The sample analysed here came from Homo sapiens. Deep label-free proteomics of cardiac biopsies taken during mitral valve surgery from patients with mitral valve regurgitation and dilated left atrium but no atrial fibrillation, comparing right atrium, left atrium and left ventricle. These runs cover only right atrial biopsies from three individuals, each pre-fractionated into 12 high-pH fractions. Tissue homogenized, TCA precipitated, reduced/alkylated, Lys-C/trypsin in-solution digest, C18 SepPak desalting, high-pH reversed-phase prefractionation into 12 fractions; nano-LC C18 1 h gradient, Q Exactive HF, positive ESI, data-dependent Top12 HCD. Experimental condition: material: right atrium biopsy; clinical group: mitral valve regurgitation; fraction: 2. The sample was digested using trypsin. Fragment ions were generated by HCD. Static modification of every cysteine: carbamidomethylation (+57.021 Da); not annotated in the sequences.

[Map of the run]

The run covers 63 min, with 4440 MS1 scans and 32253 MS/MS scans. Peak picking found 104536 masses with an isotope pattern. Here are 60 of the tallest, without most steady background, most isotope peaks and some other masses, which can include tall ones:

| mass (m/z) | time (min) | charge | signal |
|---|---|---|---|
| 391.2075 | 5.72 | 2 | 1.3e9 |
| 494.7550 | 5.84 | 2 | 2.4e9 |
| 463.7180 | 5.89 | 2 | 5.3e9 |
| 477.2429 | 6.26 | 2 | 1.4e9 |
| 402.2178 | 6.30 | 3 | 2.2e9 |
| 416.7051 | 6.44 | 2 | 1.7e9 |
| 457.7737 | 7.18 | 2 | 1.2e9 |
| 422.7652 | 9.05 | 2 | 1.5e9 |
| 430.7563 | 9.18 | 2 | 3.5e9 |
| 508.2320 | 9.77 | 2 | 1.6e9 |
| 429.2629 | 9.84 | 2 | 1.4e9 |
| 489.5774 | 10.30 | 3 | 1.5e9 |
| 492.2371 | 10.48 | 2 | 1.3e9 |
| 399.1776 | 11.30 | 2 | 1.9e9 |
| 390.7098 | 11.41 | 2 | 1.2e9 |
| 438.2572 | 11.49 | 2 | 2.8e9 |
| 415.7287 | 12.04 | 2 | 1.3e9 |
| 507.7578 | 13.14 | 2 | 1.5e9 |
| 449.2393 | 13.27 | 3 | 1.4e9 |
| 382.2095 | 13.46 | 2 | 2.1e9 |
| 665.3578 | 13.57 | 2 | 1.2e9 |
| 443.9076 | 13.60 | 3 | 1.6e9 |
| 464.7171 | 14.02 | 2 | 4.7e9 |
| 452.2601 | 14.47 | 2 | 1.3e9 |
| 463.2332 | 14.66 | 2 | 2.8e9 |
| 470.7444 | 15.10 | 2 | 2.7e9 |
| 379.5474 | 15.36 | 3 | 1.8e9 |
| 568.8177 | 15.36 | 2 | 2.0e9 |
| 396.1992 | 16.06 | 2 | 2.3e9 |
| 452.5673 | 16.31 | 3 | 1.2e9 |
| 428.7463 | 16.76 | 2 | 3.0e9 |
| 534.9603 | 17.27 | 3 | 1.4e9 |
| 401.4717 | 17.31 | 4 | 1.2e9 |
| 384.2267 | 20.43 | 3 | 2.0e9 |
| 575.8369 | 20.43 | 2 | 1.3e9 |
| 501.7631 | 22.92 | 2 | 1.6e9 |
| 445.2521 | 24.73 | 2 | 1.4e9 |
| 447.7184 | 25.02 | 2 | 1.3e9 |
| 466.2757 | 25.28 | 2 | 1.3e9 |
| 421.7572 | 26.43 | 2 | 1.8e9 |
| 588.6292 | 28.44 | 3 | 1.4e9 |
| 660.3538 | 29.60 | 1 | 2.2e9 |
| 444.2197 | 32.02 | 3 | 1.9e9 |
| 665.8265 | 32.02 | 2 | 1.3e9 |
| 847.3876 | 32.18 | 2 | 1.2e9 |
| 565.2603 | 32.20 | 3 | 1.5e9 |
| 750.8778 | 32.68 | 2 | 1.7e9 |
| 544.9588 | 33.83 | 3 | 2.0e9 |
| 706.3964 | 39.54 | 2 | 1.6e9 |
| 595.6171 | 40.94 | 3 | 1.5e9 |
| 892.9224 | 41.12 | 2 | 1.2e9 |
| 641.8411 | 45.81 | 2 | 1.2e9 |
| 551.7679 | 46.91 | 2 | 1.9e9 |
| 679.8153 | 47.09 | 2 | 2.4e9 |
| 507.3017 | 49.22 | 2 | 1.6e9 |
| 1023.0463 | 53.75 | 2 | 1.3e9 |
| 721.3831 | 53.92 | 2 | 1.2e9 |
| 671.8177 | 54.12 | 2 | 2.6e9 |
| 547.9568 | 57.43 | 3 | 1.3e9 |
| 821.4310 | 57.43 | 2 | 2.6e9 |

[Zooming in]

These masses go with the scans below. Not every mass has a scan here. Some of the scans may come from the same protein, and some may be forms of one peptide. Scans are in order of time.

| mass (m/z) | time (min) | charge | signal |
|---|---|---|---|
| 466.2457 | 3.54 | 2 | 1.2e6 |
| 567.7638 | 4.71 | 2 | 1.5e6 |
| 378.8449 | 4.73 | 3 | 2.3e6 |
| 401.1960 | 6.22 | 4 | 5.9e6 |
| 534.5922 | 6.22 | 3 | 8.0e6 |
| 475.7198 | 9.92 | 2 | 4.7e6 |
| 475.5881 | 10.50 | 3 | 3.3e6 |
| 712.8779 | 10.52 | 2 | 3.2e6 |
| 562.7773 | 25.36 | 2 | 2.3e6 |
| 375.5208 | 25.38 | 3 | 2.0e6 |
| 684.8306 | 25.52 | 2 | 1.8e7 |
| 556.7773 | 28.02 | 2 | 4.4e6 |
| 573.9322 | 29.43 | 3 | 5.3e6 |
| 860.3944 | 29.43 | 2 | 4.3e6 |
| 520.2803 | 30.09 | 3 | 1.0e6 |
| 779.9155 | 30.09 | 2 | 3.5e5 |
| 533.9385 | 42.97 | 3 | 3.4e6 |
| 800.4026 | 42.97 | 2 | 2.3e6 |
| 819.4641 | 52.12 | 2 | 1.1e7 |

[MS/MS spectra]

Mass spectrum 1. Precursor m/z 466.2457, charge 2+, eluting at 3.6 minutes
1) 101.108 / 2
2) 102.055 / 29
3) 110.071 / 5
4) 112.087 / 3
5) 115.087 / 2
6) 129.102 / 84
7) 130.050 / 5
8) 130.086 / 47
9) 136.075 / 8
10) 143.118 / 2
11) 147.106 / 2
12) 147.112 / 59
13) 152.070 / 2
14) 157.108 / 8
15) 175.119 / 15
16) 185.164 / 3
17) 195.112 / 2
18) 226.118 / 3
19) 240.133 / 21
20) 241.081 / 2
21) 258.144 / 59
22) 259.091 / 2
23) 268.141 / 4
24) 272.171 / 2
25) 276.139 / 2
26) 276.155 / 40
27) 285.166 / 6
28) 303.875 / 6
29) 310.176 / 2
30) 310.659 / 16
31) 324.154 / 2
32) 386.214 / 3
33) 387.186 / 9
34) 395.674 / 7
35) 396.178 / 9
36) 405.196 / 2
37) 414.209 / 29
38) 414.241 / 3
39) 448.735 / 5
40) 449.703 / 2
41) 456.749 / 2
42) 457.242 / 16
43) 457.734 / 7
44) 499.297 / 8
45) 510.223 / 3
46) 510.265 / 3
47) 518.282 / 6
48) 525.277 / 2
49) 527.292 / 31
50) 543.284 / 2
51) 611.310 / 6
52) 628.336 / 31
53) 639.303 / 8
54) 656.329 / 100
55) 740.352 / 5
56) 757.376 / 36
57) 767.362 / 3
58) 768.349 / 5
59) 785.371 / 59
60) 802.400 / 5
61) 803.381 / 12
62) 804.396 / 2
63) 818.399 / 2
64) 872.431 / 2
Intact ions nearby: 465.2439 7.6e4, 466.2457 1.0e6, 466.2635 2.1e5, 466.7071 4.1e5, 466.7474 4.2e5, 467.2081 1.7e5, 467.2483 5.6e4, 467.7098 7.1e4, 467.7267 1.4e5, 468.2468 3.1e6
First choice: RQELEEK
Probability: 99%
From: NudC domain-containing protein 3 (NUDCD3, Q8IVD9) (or a close relative)
Matched peaks:
mz,ion
101.11,immonium K
102.06,immonium E
112.09,immonium R-NH3
129.10,y1-H2O+
130.09,y1-NH3+
147.11,y1+
241.08,internal EE-H2O
258.14,y2-H2O+
259.09,internal EE
268.14,b2-NH3+
276.16,y2+
285.17,b2+
386.21,a3+
387.19,y3-H2O+
405.20,y3+
414.21,b3+
457.24,precursor-H2O++
457.73,precursor-NH3++
499.30,a4+
510.27,b4-NH3+
518.28,y4+
527.29,b4+
628.34,a5+
639.30,b5-NH3+
656.33,b5+
757.38,y6-H2O+
767.36,b6-H2O+
768.35,b6-NH3+
785.37,b6+

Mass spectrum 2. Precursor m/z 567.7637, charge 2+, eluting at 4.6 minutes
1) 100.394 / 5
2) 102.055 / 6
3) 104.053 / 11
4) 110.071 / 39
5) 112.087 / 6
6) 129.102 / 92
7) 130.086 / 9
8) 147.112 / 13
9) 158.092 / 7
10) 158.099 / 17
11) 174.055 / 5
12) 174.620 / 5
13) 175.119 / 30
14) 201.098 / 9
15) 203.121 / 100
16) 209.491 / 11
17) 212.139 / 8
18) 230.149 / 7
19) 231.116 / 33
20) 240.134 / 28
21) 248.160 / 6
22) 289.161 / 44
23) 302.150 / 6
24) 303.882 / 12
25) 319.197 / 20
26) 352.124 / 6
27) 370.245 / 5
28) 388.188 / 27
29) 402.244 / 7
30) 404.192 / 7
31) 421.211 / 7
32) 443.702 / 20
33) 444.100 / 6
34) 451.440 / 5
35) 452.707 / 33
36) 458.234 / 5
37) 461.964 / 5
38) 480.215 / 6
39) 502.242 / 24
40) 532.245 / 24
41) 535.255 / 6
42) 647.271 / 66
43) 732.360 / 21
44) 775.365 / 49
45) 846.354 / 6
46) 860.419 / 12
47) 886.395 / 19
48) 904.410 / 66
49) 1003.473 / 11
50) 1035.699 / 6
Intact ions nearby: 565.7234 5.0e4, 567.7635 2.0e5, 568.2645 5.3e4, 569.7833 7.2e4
First choice: MVEKDQDGGR
Probability: 99%
From: Small ribosomal subunit protein eS19 (RPS19, P39019)
Matched peaks:
mz,ion
102.06,immonium E
104.05,immonium M
112.09,immonium R-NH3
158.09,y1-NH3+
175.12,y1+
203.12,a2+
231.12,b2+
289.16,y3+
388.19,y7++
404.19,y4+
443.70,y8-H2O++
452.71,y8++
502.24,y9++
532.25,y5+
647.27,y6+
775.37,y7+
846.35,b7+
886.40,y8-H2O+
904.41,y8+
1003.47,y9+

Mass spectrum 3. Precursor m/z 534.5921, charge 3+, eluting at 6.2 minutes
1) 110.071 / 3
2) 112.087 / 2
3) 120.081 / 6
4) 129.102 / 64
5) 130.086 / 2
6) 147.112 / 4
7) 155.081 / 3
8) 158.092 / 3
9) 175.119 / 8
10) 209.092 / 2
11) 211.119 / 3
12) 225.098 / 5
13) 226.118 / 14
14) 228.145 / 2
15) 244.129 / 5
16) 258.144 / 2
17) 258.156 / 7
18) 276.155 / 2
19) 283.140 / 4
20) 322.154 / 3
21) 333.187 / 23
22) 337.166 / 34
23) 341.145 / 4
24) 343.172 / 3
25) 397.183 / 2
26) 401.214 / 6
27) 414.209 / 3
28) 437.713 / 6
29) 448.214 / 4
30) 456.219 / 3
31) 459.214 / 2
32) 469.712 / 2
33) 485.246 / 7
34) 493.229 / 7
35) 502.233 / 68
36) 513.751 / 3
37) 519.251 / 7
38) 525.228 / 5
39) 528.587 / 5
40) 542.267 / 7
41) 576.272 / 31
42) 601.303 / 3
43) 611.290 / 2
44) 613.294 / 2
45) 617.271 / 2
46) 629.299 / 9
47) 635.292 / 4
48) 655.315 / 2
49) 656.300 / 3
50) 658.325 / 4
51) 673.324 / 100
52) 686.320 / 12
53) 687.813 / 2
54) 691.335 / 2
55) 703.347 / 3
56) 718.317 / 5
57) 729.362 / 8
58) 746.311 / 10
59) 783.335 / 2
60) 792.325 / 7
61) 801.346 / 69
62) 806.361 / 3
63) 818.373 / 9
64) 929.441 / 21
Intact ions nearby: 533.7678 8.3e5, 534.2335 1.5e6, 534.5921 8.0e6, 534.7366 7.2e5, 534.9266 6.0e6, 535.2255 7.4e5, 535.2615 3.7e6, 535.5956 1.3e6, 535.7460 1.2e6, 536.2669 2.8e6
First choice: ARDAAGSGDKPGADTGR
Probability: 99%
From: Large ribosomal subunit protein mL53 (MRPL53, Q96EL3)
Matched peaks:
mz,ion
112.09,immonium R-NH3
155.08,internal PG
158.09,y1-NH3+
175.12,y1+
211.12,b2-NH3+
226.12,internal PGA
228.15,b2+
244.13,internal DK
333.19,y3+
337.17,y7++
341.15,internal PGAD
343.17,b3+
397.18,b4-NH3+
401.21,y8++
414.21,b4+
448.21,y4+
456.22,b10-H2O++
485.25,b5+
513.75,b11++
519.25,y5+
528.59,precursor-H2O+++
542.27,b6+
576.27,y6+
601.30,a7+
611.29,b7-H2O+
629.30,b7+
635.29,b14++
655.32,y7-H2O+
656.30,y7-NH3+
658.33,a8+
673.32,y7+
686.32,b8+
687.81,y15++
783.34,b9-H2O+
801.35,b9+
929.44,b10+

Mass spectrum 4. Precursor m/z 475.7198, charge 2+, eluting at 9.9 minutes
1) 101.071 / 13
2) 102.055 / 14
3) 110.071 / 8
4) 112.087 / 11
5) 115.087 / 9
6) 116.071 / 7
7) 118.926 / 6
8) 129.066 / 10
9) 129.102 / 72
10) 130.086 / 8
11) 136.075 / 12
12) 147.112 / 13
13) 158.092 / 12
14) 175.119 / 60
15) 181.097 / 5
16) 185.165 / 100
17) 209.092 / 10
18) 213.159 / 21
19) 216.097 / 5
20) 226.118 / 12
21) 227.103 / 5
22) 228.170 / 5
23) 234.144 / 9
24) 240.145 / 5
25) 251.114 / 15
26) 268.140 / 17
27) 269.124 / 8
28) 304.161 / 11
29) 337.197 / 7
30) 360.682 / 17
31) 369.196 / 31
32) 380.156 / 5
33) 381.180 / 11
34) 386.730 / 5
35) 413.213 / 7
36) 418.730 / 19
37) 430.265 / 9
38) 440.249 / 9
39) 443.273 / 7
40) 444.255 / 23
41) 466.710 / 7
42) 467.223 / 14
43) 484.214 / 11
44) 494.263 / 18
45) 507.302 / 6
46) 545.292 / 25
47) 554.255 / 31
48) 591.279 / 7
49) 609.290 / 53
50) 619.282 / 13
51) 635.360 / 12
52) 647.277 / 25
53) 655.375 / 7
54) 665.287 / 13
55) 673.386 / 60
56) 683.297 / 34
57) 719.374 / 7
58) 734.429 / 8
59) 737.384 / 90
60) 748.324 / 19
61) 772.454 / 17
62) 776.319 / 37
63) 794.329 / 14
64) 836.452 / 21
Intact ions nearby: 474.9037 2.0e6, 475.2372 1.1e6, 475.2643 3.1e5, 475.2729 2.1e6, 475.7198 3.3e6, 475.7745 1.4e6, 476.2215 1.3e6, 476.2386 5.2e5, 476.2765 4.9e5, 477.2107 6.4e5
First choice: [Gln->pyro-Glu]-QRESYER
Probability: 99%
From: Small ribosomal subunit protein bS21m (MRPS21, P82921)
Matched peaks:
mz,ion
101.07,immonium Q
102.06,immonium E
112.09,immonium R-NH3
136.08,immonium Y
158.09,y1-NH3+
175.12,y1+
240.15,a2+
251.11,b2-NH3+
268.14,b2+
304.16,y2+
380.16,b3-NH3+
466.71,precursor-H2O++
467.22,y3+
484.21,b4+
554.26,y4+
619.28,a5+
647.28,b5+
665.29,y5-H2O+
683.30,y5+
748.32,a6+
776.32,b6+
Probable co-eluting peptide: IVKDLM[Oxidation]SK, 2+, precursor 475.27. Ions: y1+ 147.11, b2+ 213.16, y2+ 234.14, y3+ 381.18, y4+ 494.26, y5+ 609.29, y6+ 737.38, y7+ 836.45

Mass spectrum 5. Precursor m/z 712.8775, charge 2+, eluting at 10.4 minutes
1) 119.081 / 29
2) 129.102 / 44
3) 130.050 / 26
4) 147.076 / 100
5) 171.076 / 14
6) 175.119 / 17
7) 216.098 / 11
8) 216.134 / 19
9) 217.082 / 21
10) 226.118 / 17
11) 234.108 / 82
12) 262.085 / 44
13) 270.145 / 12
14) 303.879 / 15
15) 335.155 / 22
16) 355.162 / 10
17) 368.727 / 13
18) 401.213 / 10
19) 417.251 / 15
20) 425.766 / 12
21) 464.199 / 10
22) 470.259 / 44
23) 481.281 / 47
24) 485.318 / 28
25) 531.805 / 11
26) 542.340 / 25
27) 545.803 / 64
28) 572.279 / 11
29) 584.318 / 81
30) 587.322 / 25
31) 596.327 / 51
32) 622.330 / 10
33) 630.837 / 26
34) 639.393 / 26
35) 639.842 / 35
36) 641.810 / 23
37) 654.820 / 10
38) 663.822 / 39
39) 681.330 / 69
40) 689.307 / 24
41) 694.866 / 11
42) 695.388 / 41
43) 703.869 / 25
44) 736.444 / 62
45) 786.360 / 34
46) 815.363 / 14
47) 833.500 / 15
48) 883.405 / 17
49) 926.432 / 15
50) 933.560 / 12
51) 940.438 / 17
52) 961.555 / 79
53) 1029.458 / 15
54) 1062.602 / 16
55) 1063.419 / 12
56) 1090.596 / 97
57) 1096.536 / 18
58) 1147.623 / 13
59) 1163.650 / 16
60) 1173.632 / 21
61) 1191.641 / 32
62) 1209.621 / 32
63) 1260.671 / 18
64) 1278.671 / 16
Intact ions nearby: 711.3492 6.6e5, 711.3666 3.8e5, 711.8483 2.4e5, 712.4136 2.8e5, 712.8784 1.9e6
First choice: SKLRGPPPQETSQ
Probability: 99%
From: Isoform 3 of Myosin-11 (MYH11, P35749-3)
Matched peaks:
mz,ion
130.05,y1-NH3+
147.08,y1+
216.10,y2-H2O+
216.13,b2+
217.08,y2-NH3+
226.12,internal PQ
234.11,y2+
335.16,y3+
355.16,internal PQE
368.73,b7++
417.25,b8++
464.20,y4+
481.28,b9++
485.32,b4+
542.34,b5+
545.80,b10++
587.32,b11-H2O++
596.33,b11++
630.84,b12-H2O++
639.39,b6+
639.84,b12++
689.31,y6+
703.87,precursor-H2O++
736.44,b7+
786.36,y7+
833.50,b8+
933.56,a9+
940.44,y9+
961.56,b9+
1062.60,a10+
1090.60,b10+
1096.54,y10+
1163.65,a11+
1173.63,b11-H2O+
1191.64,b11+
1209.62,y11+
1260.67,b12-H2O+
1278.67,b12+

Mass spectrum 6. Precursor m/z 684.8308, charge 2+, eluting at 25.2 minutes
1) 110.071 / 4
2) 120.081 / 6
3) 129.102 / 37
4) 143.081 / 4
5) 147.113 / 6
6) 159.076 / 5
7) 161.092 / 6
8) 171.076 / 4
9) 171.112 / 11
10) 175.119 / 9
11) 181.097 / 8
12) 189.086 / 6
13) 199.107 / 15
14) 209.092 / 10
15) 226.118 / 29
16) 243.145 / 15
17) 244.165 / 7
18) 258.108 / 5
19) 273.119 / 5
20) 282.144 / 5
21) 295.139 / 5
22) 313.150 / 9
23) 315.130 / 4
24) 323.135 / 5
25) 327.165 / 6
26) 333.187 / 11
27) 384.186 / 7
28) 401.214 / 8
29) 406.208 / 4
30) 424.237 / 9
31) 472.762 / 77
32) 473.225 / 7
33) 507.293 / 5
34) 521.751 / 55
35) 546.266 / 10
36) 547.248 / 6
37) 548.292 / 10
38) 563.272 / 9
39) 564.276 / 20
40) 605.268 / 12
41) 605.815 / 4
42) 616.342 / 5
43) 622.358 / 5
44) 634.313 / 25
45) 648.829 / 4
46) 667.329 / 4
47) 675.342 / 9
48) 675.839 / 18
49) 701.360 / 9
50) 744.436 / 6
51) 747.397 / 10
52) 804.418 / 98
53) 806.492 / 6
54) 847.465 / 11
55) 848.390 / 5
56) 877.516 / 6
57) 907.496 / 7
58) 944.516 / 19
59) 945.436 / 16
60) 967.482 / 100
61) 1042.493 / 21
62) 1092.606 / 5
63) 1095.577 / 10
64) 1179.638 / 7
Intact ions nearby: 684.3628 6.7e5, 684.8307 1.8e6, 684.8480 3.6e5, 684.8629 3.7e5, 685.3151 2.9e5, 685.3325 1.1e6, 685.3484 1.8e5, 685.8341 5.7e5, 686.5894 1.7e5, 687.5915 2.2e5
First choice: no confident match

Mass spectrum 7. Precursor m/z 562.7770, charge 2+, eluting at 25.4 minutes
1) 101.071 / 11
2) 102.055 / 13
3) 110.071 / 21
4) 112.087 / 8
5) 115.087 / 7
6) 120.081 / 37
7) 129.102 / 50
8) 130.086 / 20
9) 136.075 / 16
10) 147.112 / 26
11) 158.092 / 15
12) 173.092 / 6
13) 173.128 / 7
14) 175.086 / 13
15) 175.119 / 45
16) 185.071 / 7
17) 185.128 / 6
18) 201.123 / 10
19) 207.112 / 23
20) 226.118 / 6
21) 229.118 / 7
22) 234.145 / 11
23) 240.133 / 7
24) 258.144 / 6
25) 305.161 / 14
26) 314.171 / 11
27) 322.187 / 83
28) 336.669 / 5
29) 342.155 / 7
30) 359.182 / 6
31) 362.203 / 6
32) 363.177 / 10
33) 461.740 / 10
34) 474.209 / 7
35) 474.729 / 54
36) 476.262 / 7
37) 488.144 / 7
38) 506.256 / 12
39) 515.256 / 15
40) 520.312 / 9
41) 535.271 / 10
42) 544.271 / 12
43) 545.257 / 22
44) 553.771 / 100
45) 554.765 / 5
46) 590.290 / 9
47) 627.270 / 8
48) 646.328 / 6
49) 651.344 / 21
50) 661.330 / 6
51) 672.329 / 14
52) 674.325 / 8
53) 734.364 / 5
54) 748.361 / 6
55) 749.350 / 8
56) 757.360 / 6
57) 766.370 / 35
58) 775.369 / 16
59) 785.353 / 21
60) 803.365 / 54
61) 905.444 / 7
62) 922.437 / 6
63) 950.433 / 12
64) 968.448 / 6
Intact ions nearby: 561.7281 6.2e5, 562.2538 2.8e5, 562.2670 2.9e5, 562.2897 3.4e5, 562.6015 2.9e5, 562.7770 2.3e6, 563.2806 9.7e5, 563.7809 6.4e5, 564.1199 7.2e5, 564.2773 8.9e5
First choice: W[Oxidation]RDSLEFR
Probability: 90%
From: Alpha-1-antichymotrypsin (SERPINA3, P01011)
Matched peaks:
mz,ion
102.06,immonium E
112.09,immonium R-NH3
120.08,immonium F
158.09,y1-NH3+
173.13,internal SL-CO
175.09,a1+
175.12,y1+
201.12,internal SL
305.16,y2-NH3+
322.19,y2+
342.16,b2-NH3+
359.18,b2+
461.74,y7++
474.21,b3+
553.77,precursor-H2O++
646.33,a5+
651.34,y5+
674.33,b5+
748.36,y6-H2O+
749.35,y6-NH3+
766.37,y6+
775.37,a6+
785.35,b6-H2O+
803.37,b6+
905.44,y7-NH3+
922.44,a7+
950.43,b7+

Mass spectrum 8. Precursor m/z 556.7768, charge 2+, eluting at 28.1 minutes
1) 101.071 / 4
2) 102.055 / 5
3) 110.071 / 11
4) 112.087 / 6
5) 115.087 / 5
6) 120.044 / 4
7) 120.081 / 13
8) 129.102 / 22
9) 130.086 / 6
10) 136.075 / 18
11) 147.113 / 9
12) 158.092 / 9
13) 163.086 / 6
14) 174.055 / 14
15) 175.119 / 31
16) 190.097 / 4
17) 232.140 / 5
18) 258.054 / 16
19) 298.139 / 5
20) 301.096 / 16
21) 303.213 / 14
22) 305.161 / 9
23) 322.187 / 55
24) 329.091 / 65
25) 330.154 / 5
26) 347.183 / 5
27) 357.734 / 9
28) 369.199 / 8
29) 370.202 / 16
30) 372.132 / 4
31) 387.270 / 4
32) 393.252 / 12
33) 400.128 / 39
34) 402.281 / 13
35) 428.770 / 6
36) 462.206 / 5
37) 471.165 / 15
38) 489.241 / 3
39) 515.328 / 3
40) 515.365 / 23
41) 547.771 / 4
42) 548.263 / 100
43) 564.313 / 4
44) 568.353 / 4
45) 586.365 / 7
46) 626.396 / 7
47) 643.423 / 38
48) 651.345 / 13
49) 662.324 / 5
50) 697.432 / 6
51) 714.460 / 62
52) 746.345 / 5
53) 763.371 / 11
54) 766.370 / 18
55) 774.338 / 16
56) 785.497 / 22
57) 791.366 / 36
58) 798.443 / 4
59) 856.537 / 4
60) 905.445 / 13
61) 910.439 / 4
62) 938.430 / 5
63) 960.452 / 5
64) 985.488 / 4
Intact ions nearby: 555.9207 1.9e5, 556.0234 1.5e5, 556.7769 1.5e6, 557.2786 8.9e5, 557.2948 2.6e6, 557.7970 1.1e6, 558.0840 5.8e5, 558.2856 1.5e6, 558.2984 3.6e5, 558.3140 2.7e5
Relative to scan 7, this peptide measures about 12.00 Da lighter. Shared peaks include that scan's y1+, y2+, y5+ and y6+. Shifted by that mass: that scan's b2+ to 347.18, b3+ to 462.21, b5+ to 662.32, b6+ to 791.37, b7+ to 938.43.
First choice: W[Trp->Kynurenin]RDSLEFR
Probability: 90%
From: Alpha-1-antichymotrypsin (SERPINA3, P01011)
Matched peaks:
mz,ion
102.06,immonium E
112.09,immonium R-NH3
120.08,immonium F
158.09,y1-NH3+
163.09,a1+
175.12,y1+
305.16,y2-NH3+
322.19,y2+
330.15,b2-NH3+
347.18,b2+
462.21,b3+
547.77,precursor-H2O++
548.26,precursor-NH3++
564.31,y4+
651.35,y5+
662.32,b5+
763.37,a6+
766.37,y6+
774.34,b6-NH3+
791.37,b6+
905.45,y7-NH3+
910.44,a7+
938.43,b7+

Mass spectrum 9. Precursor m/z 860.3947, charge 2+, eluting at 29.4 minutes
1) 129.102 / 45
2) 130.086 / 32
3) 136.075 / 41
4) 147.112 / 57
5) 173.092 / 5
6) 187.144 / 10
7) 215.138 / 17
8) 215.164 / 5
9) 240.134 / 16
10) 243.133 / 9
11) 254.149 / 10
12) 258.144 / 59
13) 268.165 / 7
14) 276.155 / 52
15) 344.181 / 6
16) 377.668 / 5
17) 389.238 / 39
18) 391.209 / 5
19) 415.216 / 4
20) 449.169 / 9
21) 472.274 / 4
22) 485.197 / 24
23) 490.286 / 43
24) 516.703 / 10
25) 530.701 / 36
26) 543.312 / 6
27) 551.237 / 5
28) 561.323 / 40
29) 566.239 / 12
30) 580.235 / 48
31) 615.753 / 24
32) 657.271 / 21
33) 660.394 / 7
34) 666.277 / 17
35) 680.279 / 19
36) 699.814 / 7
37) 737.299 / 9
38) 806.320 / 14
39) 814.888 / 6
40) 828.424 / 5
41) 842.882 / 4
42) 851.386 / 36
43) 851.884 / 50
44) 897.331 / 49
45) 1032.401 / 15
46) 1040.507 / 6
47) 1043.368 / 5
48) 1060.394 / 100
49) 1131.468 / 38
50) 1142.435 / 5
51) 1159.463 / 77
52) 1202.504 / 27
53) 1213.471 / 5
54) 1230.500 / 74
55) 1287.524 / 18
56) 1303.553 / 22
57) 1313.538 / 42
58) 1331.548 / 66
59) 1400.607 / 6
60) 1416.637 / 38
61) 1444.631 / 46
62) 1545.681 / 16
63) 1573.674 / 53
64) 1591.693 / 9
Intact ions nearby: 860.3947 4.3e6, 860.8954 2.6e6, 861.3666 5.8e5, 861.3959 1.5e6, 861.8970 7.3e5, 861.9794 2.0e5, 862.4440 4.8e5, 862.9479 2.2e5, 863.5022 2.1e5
First choice: RAYCEGCYVATLEK
Probability: 99%
From: Thyroid receptor-interacting protein 6 (TRIP6, Q15654)
Matched peaks:
mz,ion
129.10,y1-H2O+
130.09,y1-NH3+
136.08,immonium Y
147.11,y1+
173.09,internal AT
187.14,internal TL-CO
215.14,internal TL
243.13,internal LE
258.14,y2-H2O+
276.16,y2+
344.18,internal TLE
389.24,y3+
391.21,b3+
415.22,internal ATLE
449.17,b7++
472.27,y4-H2O+
490.29,y4+
530.70,b8++
543.31,y5-H2O+
551.24,b4+
561.32,y5+
580.24,b9++
615.75,b10++
657.27,b11-H2O++
660.39,y6+
666.28,b11++
680.28,b5+
737.30,b6+
851.39,precursor-H2O++
851.88,precursor-NH3++
897.33,b7+
1032.40,a8+
1040.51,y9+
1043.37,b8-NH3+
1060.39,b8+
1131.47,a9+
1142.44,b9-NH3+
1159.46,b9+
1202.50,a10+
1213.47,b10-NH3+
1230.50,b10+
1303.55,a11+
1313.54,b11-H2O+
1331.55,b11+
1416.64,a12+
1444.63,b12+
1545.68,y13-H2O+
1573.67,b13+

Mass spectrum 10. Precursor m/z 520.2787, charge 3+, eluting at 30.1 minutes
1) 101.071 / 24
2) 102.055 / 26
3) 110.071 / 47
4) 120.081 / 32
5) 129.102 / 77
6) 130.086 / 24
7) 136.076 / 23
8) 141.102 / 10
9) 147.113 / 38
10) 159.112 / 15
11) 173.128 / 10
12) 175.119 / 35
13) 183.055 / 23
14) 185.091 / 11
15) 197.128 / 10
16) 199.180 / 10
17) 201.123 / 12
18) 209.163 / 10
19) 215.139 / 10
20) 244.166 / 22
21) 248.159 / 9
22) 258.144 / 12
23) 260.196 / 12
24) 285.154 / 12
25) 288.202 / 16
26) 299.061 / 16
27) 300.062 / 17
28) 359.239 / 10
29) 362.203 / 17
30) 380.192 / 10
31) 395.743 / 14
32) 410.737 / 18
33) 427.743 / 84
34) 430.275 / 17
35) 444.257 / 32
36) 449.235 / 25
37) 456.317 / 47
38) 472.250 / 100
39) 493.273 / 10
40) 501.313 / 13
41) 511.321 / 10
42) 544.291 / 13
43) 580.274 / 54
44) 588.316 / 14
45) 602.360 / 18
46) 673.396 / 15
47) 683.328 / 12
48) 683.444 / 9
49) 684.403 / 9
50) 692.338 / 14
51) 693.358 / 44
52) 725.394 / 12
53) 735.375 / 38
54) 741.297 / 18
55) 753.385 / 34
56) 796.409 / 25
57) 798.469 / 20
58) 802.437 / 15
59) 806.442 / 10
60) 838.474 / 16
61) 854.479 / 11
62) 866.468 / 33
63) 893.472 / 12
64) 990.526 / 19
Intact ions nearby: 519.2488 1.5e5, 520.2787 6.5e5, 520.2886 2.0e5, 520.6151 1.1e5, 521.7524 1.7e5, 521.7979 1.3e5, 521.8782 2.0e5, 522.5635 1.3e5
First choice: RESVPPSIIMSSQK
Probability: 99%
From: NADH dehydrogenase [ubiquinone] 1 alpha subcomplex subunit 7 (NDUFA7, O95182)
Matched peaks:
mz,ion
101.07,immonium Q
102.06,immonium E
129.10,y1-H2O+
130.09,y1-NH3+
147.11,y1+
258.14,y2-NH3+
285.15,b5++
362.20,y3+
444.26,a4+
449.24,y4+
472.25,b4+
544.29,y10++
580.27,y5+
693.36,y6+
725.39,a7+
735.38,b7-H2O+
753.39,b7+
806.44,y7+
838.47,a8+
866.47,b8+
893.47,y8+
990.53,y9+

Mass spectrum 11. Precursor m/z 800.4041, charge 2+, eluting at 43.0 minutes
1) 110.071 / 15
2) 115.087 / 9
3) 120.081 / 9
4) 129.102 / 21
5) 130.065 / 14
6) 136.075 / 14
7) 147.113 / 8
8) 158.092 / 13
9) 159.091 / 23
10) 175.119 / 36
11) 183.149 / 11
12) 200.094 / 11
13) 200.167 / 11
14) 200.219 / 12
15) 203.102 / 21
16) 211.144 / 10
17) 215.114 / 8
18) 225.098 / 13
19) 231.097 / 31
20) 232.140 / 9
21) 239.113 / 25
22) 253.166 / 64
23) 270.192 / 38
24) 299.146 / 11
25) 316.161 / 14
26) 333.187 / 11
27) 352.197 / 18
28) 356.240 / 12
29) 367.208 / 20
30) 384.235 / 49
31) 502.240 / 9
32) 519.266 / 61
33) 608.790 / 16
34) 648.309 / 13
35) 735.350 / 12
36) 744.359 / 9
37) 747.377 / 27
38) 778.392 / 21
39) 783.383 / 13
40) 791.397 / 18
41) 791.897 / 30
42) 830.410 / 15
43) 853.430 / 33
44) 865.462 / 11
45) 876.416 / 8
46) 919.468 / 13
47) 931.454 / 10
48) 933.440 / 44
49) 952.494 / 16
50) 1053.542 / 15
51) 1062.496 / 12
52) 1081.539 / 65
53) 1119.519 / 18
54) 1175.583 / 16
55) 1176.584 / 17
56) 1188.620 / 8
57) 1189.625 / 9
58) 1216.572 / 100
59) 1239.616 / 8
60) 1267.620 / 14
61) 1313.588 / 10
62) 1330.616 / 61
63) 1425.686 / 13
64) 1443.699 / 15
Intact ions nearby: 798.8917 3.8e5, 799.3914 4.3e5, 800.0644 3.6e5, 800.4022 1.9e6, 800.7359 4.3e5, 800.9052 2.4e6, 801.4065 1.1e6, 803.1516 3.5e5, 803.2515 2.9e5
First choice: IRNPWGEVEWTGR
Probability: 99%
From: Calpain-2 catalytic subunit (CAPN2, P17655)
Matched peaks:
mz,ion
158.09,y1-NH3+
159.09,immonium W
175.12,y1+
215.11,y2-NH3+
232.14,y2+
253.17,b2-NH3+
270.19,b2+
316.16,y3-NH3+
333.19,y3+
356.24,a3+
367.21,b3-NH3+
384.24,b3+
502.24,y4-NH3+
519.27,y4+
608.79,y10++
648.31,y5+
735.35,y12-NH3++
747.38,y6+
791.40,precursor-H2O++
791.90,precursor-NH3++
853.43,b7+
876.42,y7+
933.44,y8+
952.49,b8+
1053.54,a9+
1081.54,b9+
1119.52,y9+
1216.57,y10+
1239.62,a10+
1267.62,b10+
1313.59,y11-NH3+
1330.62,y11+
1425.69,b12+

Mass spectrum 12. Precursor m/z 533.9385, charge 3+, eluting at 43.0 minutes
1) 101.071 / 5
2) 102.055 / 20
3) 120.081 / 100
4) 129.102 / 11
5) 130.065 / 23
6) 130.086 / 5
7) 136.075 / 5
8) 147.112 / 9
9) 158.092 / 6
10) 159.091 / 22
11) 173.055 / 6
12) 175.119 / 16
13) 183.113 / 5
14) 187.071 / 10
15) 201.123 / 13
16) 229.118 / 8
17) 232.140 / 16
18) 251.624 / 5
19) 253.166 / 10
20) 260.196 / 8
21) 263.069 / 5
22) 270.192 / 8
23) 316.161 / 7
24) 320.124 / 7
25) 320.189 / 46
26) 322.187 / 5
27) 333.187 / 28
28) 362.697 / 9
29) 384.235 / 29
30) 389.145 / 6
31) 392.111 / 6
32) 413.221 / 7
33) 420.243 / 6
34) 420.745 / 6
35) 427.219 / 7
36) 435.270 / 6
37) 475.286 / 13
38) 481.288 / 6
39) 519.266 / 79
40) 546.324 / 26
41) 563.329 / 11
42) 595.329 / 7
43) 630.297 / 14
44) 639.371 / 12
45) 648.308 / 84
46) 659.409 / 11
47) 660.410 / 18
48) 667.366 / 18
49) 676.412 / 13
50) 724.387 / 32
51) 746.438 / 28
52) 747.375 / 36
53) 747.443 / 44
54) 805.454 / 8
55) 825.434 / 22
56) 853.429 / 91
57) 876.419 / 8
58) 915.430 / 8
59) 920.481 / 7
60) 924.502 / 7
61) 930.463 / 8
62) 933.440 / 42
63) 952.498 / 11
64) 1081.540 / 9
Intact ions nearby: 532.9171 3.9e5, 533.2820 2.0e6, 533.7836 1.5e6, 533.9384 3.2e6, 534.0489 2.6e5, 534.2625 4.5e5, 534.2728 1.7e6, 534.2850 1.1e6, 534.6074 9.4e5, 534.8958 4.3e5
Same neutral mass as scan 11, in a different charge state and at about the same time. Shared peaks include scan 11's y1+, y2+, y3+, y4+, y5+, y6+, y7+ and y8+.
First choice: IRNPWGEVEWTGR
Probability: 99%
From: Calpain-2 catalytic subunit (CAPN2, P17655)
Matched peaks:
mz,ion
102.06,immonium E
158.09,y1-NH3+
159.09,immonium W
175.12,y1+
187.07,internal GE
201.12,internal EV-CO
229.12,internal EV
232.14,y2+
251.62,y4-NH3++
253.17,b2-NH3+
270.19,b2+
316.16,y3-NH3+
333.19,y3+
362.70,b6++
384.24,b3+
427.22,b7++
481.29,b4+
519.27,y4+
630.30,y5-H2O+
639.37,a5+
648.31,y5+
667.37,b5+
724.39,b6+
747.38,y6+
825.43,a7+
853.43,b7+
876.42,y7+
915.43,y8-H2O+
924.50,a8+
933.44,y8+
952.50,b8+
1081.54,b9+
Probable co-eluting peptide: M[Oxidation]DELQLFR, 2+, precursor 534.26. Ions: b2+ 263.07, y2+ 322.19, b3+ 392.11, y3+ 435.27, y4+ 563.33, y5+ 676.41, y6+ 805.45, y7+ 920.48

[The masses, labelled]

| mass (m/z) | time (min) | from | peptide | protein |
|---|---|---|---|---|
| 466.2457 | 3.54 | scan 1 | RQELEEK | NUDCD3 (or a close relative) |
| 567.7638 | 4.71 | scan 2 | MVEKDQDGGR | RPS19 |
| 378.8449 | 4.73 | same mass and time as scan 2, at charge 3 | MVEKDQDGGR | RPS19 |
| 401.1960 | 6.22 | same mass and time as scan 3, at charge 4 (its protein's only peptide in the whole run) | ARDAAGSGDKPGADTGR | MRPL53 (rests on one peptide) |
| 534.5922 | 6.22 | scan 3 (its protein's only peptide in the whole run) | ARDAAGSGDKPGADTGR | MRPL53 (rests on one peptide) |
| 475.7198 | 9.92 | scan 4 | [Gln->pyro-Glu]-QRESYER | MRPS21 |
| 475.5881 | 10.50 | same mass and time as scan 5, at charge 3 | SKLRGPPPQETSQ | MYH11 |
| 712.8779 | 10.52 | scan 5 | SKLRGPPPQETSQ | MYH11 |
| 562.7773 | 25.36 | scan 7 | W[Oxidation]RDSLEFR | SERPINA3 |
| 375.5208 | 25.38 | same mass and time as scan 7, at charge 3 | W[Oxidation]RDSLEFR | SERPINA3 |
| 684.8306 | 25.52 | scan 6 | not assigned | - |
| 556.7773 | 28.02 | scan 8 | W[Trp->Kynurenin]RDSLEFR | SERPINA3 |
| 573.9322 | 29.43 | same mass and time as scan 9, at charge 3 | RAYCEGCYVATLEK | TRIP6 |
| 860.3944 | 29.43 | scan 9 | RAYCEGCYVATLEK | TRIP6 |
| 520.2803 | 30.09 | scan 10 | RESVPPSIIMSSQK | NDUFA7 |
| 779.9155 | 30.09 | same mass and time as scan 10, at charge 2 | RESVPPSIIMSSQK | NDUFA7 |
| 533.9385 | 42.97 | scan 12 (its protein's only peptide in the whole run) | IRNPWGEVEWTGR | CAPN2 (rests on one peptide) |
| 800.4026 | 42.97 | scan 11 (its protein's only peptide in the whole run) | IRNPWGEVEWTGR | CAPN2 (rests on one peptide) |
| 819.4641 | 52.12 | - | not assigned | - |